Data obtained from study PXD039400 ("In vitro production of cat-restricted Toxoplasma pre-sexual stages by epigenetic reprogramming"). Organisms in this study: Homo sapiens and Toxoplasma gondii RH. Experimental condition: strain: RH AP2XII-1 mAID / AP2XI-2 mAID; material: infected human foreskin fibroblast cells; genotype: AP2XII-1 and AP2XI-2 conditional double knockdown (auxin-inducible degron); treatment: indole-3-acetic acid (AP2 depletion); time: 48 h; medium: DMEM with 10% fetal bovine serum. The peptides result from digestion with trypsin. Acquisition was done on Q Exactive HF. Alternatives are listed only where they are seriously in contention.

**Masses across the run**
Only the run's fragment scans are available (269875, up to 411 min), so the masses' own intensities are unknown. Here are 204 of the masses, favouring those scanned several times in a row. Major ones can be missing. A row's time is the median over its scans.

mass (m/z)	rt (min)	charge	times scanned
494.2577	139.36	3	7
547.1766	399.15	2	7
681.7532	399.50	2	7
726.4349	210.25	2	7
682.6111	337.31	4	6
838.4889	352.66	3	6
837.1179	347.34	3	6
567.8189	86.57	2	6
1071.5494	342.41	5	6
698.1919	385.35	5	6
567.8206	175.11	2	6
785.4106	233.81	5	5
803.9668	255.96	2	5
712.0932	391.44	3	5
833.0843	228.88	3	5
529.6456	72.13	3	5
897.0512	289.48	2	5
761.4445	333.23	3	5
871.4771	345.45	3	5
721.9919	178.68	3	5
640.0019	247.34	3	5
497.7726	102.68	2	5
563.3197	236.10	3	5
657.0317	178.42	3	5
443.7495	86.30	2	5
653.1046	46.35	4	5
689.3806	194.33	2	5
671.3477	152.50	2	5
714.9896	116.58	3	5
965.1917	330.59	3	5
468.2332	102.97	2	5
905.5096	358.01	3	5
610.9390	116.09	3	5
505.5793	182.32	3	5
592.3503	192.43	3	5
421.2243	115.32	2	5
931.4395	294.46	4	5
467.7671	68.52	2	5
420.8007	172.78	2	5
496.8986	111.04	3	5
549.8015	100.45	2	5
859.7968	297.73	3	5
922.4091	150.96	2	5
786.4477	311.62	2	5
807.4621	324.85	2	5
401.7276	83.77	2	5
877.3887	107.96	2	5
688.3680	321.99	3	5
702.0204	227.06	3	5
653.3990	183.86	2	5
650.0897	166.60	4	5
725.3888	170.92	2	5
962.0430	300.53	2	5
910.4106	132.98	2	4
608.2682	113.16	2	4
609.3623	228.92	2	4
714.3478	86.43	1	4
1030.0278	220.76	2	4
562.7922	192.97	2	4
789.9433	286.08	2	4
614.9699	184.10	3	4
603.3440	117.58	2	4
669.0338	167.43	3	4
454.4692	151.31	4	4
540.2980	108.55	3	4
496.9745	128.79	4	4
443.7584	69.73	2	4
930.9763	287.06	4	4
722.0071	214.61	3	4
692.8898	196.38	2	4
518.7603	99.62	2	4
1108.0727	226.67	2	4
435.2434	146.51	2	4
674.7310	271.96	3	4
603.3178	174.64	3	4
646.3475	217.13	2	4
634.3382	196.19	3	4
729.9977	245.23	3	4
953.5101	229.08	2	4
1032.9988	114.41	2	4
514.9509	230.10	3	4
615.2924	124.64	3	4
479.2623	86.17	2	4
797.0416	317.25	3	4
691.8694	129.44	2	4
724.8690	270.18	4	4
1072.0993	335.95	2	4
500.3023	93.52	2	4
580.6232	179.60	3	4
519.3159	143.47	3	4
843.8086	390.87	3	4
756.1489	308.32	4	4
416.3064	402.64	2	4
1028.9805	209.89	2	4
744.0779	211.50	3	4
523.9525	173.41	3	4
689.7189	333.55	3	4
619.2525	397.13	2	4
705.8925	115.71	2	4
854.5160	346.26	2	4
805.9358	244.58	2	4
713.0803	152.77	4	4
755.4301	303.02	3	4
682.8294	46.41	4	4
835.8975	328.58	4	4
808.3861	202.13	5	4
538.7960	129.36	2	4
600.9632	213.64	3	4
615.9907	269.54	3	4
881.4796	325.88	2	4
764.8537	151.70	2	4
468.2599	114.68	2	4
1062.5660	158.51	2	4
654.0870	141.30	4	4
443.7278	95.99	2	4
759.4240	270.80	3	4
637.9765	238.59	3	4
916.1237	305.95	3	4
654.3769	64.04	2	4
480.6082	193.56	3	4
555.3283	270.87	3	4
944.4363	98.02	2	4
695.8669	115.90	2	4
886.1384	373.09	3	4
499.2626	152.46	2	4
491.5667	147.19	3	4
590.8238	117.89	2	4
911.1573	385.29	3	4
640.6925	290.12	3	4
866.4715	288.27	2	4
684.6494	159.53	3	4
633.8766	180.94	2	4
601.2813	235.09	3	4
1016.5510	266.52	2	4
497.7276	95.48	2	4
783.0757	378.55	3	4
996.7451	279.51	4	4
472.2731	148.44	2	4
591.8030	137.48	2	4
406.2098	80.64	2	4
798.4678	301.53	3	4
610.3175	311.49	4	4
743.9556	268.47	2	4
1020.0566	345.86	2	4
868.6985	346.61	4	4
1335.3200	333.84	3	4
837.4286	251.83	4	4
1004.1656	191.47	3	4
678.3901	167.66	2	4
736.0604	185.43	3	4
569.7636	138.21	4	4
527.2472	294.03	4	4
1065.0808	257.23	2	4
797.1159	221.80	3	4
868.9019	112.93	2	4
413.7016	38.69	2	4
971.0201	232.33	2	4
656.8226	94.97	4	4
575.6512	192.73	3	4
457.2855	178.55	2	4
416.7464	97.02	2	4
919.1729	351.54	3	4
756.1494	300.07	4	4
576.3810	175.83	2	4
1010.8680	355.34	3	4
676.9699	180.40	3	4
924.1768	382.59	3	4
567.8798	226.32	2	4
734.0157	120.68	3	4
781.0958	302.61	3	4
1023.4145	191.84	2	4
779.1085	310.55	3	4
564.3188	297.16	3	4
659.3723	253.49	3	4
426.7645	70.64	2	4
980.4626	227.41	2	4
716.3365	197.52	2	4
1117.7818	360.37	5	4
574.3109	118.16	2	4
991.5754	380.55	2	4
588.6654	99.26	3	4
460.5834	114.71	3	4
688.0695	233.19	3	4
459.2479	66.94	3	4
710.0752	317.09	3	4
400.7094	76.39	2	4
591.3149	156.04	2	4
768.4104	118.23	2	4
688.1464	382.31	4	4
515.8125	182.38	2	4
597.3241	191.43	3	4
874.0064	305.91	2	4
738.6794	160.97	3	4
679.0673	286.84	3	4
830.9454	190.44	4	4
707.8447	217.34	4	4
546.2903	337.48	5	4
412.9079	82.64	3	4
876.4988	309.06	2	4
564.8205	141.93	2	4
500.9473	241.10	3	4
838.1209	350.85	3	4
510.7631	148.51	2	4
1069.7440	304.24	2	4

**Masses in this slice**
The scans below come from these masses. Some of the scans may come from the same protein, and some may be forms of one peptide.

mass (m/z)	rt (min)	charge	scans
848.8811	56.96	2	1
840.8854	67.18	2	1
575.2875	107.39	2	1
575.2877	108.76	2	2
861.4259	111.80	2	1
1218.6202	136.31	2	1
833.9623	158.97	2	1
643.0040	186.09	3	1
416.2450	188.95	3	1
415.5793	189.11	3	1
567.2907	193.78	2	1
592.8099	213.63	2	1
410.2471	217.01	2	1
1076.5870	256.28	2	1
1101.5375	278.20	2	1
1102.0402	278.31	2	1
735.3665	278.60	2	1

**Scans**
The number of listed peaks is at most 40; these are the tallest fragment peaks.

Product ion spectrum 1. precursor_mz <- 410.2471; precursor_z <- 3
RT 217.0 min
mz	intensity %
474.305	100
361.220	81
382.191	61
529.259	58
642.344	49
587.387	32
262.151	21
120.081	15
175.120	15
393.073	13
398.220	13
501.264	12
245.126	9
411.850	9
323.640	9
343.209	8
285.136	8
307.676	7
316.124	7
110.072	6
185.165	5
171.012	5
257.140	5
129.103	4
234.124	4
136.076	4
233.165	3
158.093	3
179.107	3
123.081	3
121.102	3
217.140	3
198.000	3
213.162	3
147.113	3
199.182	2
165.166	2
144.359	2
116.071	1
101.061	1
Best match: MIHFLLLVSR, 99%
Source protein: AP complex subunit sigma (BN1205_017660, B9PHV7, Toxoplasma gondii)
Peak identities: 110.072 -> imm. H, 120.081 -> imm. F, 158.093 -> y1-NH3, 175.120 -> y1, 185.165 -> internal LV-CO, 213.162 -> internal LV, 217.140 -> a2, 245.126 -> y2-NH3, 257.140 -> internal HF-CO, 262.151 -> y2, 285.136 -> internal HF, 343.209 -> y3-H2O, 361.220 -> y3, 382.191 -> b3, 398.220 -> internal IHF, 474.305 -> y4, 501.264 -> a4, 529.259 -> b4, 587.387 -> y5, 642.344 -> b5

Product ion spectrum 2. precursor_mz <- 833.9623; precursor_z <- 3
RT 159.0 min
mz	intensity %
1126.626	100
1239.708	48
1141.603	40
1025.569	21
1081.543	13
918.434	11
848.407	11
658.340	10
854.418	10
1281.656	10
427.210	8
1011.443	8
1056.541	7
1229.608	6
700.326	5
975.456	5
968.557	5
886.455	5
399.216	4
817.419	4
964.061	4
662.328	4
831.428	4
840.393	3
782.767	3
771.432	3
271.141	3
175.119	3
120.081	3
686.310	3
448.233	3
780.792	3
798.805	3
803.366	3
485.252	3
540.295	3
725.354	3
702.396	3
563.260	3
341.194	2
Best match: unassigned

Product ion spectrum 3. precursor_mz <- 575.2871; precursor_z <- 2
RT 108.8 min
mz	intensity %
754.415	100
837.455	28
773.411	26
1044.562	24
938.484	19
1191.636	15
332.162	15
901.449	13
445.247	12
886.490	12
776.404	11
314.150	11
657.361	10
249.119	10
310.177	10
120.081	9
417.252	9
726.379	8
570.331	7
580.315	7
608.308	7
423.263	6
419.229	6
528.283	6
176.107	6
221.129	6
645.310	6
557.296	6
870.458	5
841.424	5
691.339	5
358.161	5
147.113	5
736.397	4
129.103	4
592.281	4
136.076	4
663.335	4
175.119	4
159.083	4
Best match: FTM(+15.99)PSFLYK, 99%
Source protein: Uncharacterized protein (TGRH88_054990, A0A7J6JXZ4, Toxoplasma gondii)
Peak identities: 120.081 -> imm. F, 129.103 -> y1-H2O, 136.076 -> imm. Y, 147.113 -> y1, 221.129 -> a2, 310.177 -> y2, 332.162 -> b3-CH4SO, 423.263 -> y3, 445.247 -> internal PSFL, 570.331 -> y4, 608.308 -> internal PSFLY, 657.361 -> y5, 754.415 -> y6, 776.404 -> b7-CH4SO, 837.455 -> y7-CH4SO, 901.449 -> y7

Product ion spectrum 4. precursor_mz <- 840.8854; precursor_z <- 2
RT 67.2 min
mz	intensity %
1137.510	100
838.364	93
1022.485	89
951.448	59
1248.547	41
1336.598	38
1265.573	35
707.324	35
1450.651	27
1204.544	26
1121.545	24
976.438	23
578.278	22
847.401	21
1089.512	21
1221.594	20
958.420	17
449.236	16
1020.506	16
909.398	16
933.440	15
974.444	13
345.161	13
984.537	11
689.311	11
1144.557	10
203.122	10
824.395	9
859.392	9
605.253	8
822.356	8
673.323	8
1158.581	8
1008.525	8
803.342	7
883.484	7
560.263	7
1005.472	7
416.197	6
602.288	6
Best match: VMNAQDALMEESNTK, 99%
Source protein: AP complex subunit sigma (BN1205_017660, B9PHV7, Toxoplasma gondii)
Peak identities: 203.122 -> a2, 345.161 -> b3, 416.197 -> b4, 449.236 -> y4, 560.263 -> y5-H2O, 578.278 -> y5, 689.311 -> y6-H2O, 707.324 -> y6, 838.364 -> y7, 933.440 -> y8-H2O, 951.448 -> y8, 974.444 -> b9, 1022.485 -> y9, 1137.510 -> y10, 1248.547 -> y11-NH3, 1265.573 -> y11, 1336.598 -> y12, 1450.651 -> y13

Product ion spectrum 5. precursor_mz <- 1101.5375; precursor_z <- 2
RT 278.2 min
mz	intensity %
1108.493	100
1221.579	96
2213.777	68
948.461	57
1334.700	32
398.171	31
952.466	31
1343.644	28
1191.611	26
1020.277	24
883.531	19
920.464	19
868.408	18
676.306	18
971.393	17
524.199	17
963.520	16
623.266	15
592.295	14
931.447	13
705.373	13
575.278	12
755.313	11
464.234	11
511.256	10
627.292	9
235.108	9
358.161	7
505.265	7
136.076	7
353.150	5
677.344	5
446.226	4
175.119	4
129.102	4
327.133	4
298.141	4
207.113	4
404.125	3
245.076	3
Best match: AYYLLDEIIC(+57.02)GGELQETSK, 99%
Source protein: AP complex subunit sigma (BN1205_017660, B9PHV7, Toxoplasma gondii)
Peak identities: 129.102 -> y1-H2O, 136.076 -> imm. Y, 207.113 -> a2, 235.108 -> b2, 245.076 -> internal DE, 327.133 -> internal YY, 358.161 -> internal LDE, 398.171 -> b3, 404.125 -> internal C(+57.02)GGE, 446.226 -> y4-H2O, 464.234 -> y4, 505.265 -> internal YLLD, 511.256 -> b4, 592.295 -> y5, 705.373 -> y6, 868.408 -> b7, 948.461 -> y9, 1108.493 -> y10, 1221.579 -> y11

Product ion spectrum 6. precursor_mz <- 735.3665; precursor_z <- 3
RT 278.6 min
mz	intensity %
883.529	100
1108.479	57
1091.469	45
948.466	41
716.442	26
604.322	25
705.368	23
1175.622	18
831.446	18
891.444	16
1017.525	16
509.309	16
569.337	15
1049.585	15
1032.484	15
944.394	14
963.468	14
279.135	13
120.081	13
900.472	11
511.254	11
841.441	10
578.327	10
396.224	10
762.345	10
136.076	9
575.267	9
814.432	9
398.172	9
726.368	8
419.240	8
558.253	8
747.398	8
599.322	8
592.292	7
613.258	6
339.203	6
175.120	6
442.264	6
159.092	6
Best match: AYYLLDEIIC(+57.02)GGELQETSK isolated at M+2, 90%
Source protein: AP complex subunit sigma (BN1205_017660, B9PHV7, Toxoplasma gondii)
Peak identities: 136.076 -> imm. Y, 159.092 -> y3-H2O++, 398.172 -> b3, 511.254 -> b4, 575.267 -> y5-NH3, 592.292 -> y5, 705.368 -> y6, 891.444 -> y8, 948.466 -> y9, 963.468 -> b8-H2O, 1091.469 -> y10-NH3, 1108.479 -> y10

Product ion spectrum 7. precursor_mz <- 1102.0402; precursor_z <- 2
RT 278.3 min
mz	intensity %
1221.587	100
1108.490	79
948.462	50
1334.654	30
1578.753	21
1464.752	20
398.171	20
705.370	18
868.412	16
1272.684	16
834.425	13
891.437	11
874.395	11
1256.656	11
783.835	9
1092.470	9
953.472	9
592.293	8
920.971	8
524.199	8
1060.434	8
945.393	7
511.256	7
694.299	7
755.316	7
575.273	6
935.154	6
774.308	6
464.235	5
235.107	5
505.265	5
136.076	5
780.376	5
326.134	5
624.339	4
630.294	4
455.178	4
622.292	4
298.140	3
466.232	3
Best match: AYYLLDEIIC(+57.02)GGELQETSK isolated at M+1, 99%
Source protein: AP complex subunit sigma (BN1205_017660, B9PHV7, Toxoplasma gondii)
Peak identities: 136.076 -> imm. Y, 235.107 -> b2, 398.171 -> b3, 464.235 -> y4, 505.265 -> internal YLLD, 511.256 -> b4, 575.273 -> y5-NH3, 592.293 -> y5, 624.339 -> b5, 705.370 -> y6, 834.425 -> y7, 868.412 -> b7, 891.437 -> y8, 948.462 -> y9, 1108.490 -> y10, 1221.587 -> y11, 1334.654 -> y12, 1578.753 -> y14

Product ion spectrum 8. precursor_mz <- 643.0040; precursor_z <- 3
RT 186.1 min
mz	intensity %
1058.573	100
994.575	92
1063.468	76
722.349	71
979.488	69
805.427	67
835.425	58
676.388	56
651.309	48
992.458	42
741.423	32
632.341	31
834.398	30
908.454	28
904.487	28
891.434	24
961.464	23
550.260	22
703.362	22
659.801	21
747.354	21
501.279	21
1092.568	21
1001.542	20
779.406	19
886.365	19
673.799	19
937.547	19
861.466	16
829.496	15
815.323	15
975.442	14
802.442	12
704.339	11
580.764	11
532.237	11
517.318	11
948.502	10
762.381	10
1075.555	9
Best match: QHVVSVEEALLATGQW(+31.99)K, 40%
Source protein: Thrombospondin-1 (THBS1, P07996, Homo sapiens), if the peptide is right
Peak identities: 501.279 -> y9-H2O++, 550.260 -> y4, 632.341 -> b6-H2O, 651.309 -> y5, 704.339 -> y6-H2O, 722.349 -> y6, 762.381 -> b7-NH3, 779.406 -> b7, 835.425 -> y7, 891.434 -> b8-NH3, 908.454 -> b8, 948.502 -> y8, 961.464 -> b9-H2O, 979.488 -> b9, 1001.542 -> y9-H2O, 1075.555 -> b10-NH3, 1092.568 -> b10

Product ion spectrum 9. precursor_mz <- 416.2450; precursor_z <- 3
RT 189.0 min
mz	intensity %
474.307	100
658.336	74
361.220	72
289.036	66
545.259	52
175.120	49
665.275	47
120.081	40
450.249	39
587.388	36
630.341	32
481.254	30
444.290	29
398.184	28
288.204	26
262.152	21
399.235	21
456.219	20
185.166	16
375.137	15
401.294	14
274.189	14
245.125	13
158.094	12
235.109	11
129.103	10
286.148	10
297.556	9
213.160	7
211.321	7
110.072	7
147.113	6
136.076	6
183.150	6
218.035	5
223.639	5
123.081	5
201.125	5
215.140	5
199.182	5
Best match: M(+15.99)IHFLLLVSR isolated at M+2, 98%
Source protein: AP complex subunit sigma (BN1205_017660, B9PHV7, Toxoplasma gondii)
Peak identities: 110.072 -> imm. H, 120.081 -> imm. F, 158.094 -> y1-NH3, 175.120 -> y1, 185.166 -> internal LV-CO, 213.160 -> internal LV, 245.125 -> y2-NH3, 262.152 -> y2, 361.220 -> y3, 398.184 -> b3, 474.307 -> y4, 481.254 -> b4-CH4SO, 545.259 -> b4, 587.388 -> y5, 630.341 -> a5, 658.336 -> b5

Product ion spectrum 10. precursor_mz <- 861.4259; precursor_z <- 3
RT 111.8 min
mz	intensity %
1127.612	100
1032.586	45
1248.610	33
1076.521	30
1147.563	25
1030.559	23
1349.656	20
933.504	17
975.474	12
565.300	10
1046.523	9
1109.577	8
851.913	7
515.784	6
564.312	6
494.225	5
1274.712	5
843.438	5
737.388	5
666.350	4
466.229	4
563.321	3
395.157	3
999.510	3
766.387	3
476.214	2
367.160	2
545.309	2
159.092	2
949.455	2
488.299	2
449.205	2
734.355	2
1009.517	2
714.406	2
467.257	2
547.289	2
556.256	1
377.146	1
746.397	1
Best match: unidentified
Some peaks fit a peptide that may have been co-isolated: VSSGYVPPPVATPFSSK, 2+, precursor 860.45. Ions: 494.225 -> b5, 565.300 -> y5, 666.350 -> y6, 933.504 -> y9, 1030.559 -> y10, 1127.612 -> y11

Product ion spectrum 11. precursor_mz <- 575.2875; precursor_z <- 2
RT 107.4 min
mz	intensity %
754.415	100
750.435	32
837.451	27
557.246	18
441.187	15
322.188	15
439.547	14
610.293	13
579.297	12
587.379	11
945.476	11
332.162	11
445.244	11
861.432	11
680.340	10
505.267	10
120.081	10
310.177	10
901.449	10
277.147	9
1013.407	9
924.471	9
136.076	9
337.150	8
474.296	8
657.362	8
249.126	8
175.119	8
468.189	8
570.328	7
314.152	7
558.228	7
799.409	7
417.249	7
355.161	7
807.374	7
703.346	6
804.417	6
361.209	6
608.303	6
The same precursor as scan 3. Recurring here: scan 3's y2, y4, y5, y6 and y7.
Best match: FTM(+15.99)PSFLYK, 99%
Source protein: Uncharacterized protein (TGRH88_054990, A0A7J6JXZ4, Toxoplasma gondii)
Peak identities: 120.081 -> imm. F, 136.076 -> imm. Y, 249.126 -> b2, 310.177 -> y2, 332.162 -> b3-CH4SO, 445.244 -> internal PSFL, 570.328 -> y4, 657.362 -> y5, 754.415 -> y6, 837.451 -> y7-CH4SO, 901.449 -> y7

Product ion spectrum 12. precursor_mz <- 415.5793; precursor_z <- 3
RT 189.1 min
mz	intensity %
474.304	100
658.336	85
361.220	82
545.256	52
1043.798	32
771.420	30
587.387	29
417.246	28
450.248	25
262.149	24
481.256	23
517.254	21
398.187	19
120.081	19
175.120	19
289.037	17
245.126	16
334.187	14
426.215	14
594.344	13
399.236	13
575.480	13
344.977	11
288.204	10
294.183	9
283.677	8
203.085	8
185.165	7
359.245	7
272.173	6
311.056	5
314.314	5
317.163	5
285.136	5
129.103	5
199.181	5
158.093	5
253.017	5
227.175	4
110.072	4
Relative to scan 1, the neutral mass is about 16.00 Da heavier. Recurring here: scan 1's y1, y2, y3, y4 and y5. Moved by the same mass: that scan's b3 to 398.187, b4 to 545.256, b5 to 658.336.
Best match: M(+15.99)IHFLLLVSR, 99%
Source protein: AP complex subunit sigma (BN1205_017660, B9PHV7, Toxoplasma gondii)
Peak identities: 110.072 -> imm. H, 120.081 -> imm. F, 158.093 -> y1-NH3, 175.120 -> y1, 199.181 -> internal LL-CO, 227.175 -> internal LL, 245.126 -> y2-NH3, 262.149 -> y2, 285.136 -> internal HF, 334.187 -> b3-CH4SO, 361.220 -> y3, 398.187 -> b3, 474.304 -> y4, 481.256 -> b4-CH4SO, 545.256 -> b4, 587.387 -> y5, 594.344 -> b5-CH4SO, 658.336 -> b5, 771.420 -> b6

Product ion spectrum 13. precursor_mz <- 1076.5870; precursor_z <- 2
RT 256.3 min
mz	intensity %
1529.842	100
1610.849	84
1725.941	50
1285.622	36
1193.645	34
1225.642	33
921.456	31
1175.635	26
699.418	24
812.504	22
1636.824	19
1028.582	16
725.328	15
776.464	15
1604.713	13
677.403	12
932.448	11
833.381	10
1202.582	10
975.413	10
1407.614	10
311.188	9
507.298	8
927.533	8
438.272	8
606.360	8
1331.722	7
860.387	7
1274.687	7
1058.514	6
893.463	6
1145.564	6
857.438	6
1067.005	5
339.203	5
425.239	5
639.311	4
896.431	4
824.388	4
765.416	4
Best match: DLLTVPLQQLVVGESQQER, 60%
Source protein: ABC transporter, putative (BN1205_082770, B9QDW1, Toxoplasma gondii), if the peptide is right
Peak identities: 425.239 -> b4-H2O, 833.381 -> y7, 932.448 -> y8, 1610.849 -> y14
Another precursor seems to contribute: VAPAPAAVVPPTGPGM(+15.99)APVPTGVFTDIPISNIR, 3+, precursor 1075.92. Ions: 339.203 -> b4, 677.403 -> b8, 699.418 -> y6, 776.464 -> b9, 812.504 -> y7, 1175.635 -> y10, 1529.842 -> y14

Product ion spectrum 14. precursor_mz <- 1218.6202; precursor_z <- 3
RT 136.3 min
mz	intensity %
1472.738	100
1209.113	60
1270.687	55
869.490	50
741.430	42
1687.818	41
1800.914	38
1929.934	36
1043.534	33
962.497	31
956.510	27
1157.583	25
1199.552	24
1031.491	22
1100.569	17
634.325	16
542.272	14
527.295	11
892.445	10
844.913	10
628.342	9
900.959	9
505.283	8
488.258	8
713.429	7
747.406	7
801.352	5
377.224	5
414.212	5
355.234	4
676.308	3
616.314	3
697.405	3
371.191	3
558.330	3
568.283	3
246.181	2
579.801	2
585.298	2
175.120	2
Best match: no reliable match
Some peaks fit a peptide that may have been co-isolated: RQEITIQSSGGLSDSQIEQMVK, 2+, precursor 1217.62. Ions: 246.181 -> y2, 377.224 -> y3, 414.212 -> b3, 505.283 -> y4, 527.295 -> b4, 628.342 -> b5, 634.325 -> y5, 741.430 -> b6, 747.406 -> y6, 956.510 -> b8, 962.497 -> y8, 1100.569 -> b10, 1472.738 -> b14, 1687.818 -> b16, 1800.914 -> b17

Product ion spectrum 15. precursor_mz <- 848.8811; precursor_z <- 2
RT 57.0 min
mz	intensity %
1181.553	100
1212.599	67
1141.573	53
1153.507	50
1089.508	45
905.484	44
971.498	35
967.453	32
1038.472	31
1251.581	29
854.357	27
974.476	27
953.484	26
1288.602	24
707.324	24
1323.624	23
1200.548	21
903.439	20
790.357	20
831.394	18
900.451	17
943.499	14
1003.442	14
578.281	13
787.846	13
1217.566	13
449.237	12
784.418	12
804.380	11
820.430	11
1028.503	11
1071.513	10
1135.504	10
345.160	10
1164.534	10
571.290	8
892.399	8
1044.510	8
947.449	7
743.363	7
Relative to scan 4, the neutral mass is about 15.99 Da heavier. Shared peaks include that scan's b3, y4, y5 and y6. Shifted by that mass: that scan's y7 to 854.357, y9 to 1038.472, y10 to 1153.507.
Best match: VMNAQDALM(+15.99)EESNTK, 99%
Source protein: AP complex subunit sigma (BN1205_017660, B9PHV7, Toxoplasma gondii)
Peak identities: 345.160 -> b3, 449.237 -> y4, 578.281 -> y5, 707.324 -> y6, 790.357 -> y7-CH4SO, 854.357 -> y7, 903.439 -> y8-CH4SO, 974.476 -> y9-CH4SO, 1038.472 -> y9, 1089.508 -> y10-CH4SO, 1135.504 -> y10-H2O, 1153.507 -> y10, 1217.566 -> y11-CH4SO, 1288.602 -> y12-CH4SO

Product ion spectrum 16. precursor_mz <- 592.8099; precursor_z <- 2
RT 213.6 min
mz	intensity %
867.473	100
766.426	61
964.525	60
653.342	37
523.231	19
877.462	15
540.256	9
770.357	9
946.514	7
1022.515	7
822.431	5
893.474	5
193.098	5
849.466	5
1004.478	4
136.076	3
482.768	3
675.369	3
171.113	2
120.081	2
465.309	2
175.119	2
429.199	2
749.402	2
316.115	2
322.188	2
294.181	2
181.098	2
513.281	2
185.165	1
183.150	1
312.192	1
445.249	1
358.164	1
Best match: GYPTLLW(+31.99)FR, 90%
Source protein: Thioredoxin domain-containing protein 5 (TXNDC5, Q8NBS9, Homo sapiens)
Peak identities: 120.081 -> imm. F, 136.076 -> imm. Y, 175.119 -> y1, 193.098 -> a2, 294.181 -> internal PTL-H2O, 312.192 -> internal PTL, 322.188 -> y2, 482.768 -> y7++, 523.231 -> y3-NH3, 540.256 -> y3, 653.342 -> y4, 749.402 -> y5-NH3, 766.426 -> y5, 849.466 -> y6-H2O, 867.473 -> y6, 946.514 -> y7-H2O, 964.525 -> y7

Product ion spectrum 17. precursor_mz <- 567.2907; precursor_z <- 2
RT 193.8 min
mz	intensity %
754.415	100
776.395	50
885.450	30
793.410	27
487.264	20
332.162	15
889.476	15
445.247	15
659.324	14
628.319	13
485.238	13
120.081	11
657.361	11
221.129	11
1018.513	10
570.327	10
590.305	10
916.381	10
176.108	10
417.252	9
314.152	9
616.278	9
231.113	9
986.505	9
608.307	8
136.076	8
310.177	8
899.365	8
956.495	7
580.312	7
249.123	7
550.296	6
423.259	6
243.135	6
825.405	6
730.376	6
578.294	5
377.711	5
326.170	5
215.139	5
Compared with scan 3, this peptide measures about 15.99 Da lighter. The peaks in common include scan 3's y2, y3, y4, y5 and y6. Moved by the same mass: scan 3's y7 to 885.450.
Best match: FTMPSFLYK, 99%
Source protein: Uncharacterized protein (TGRH88_054990, A0A7J6JXZ4, Toxoplasma gondii)
Peak identities: 120.081 -> imm. F, 136.076 -> imm. Y, 221.129 -> a2, 231.113 -> b2-H2O, 249.123 -> b2, 310.177 -> y2, 314.152 -> internal PSF-H2O, 332.162 -> internal PSF, 377.711 -> y6++, 423.259 -> y3, 445.247 -> internal PSFL, 485.238 -> y8-NH3++, 570.327 -> y4, 608.307 -> internal PSFLY, 657.361 -> y5, 754.415 -> y6, 885.450 -> y7, 986.505 -> y8

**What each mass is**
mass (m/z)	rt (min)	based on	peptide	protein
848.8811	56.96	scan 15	VMNAQDALM(+15.99)EESNTK	AP complex subunit sigma (B9PHV7)
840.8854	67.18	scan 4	VMNAQDALMEESNTK	AP complex subunit sigma (B9PHV7)
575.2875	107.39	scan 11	FTM(+15.99)PSFLYK	Uncharacterized protein (A0A7J6JXZ4)
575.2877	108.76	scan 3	FTM(+15.99)PSFLYK	Uncharacterized protein (A0A7J6JXZ4)
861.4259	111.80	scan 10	unknown	-
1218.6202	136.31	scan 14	unknown	-
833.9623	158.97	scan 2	unknown	-
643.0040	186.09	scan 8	QHVVSVEEALLATGQW(+31.99)K (only a guess)	THBS1, if the peptide is right
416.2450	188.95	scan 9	M(+15.99)IHFLLLVSR isolated at M+2	AP complex subunit sigma (B9PHV7)
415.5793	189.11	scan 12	M(+15.99)IHFLLLVSR	AP complex subunit sigma (B9PHV7)
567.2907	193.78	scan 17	FTMPSFLYK	Uncharacterized protein (A0A7J6JXZ4)
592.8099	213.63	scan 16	GYPTLLW(+31.99)FR	TXNDC5
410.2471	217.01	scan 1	MIHFLLLVSR	AP complex subunit sigma (B9PHV7)
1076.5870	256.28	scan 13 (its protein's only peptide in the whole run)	DLLTVPLQQLVVGESQQER (uncertain)	ABC transporter, putative (B9QDW1), if the peptide is right (rests on one peptide)
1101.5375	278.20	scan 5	AYYLLDEIIC(+57.02)GGELQETSK	AP complex subunit sigma (B9PHV7)
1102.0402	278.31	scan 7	AYYLLDEIIC(+57.02)GGELQETSK isolated at M+1	AP complex subunit sigma (B9PHV7)
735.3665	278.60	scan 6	AYYLLDEIIC(+57.02)GGELQETSK isolated at M+2	AP complex subunit sigma (B9PHV7)

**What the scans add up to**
- Scans 1, 4, 5, 6, 7, 9, 12 and 15: 3 peptides of AP complex subunit sigma (BN1205_017660, B9PHV7, Toxoplasma gondii). These scans cover residues 1-10, 130-148 and 154-168 of its 174 residues.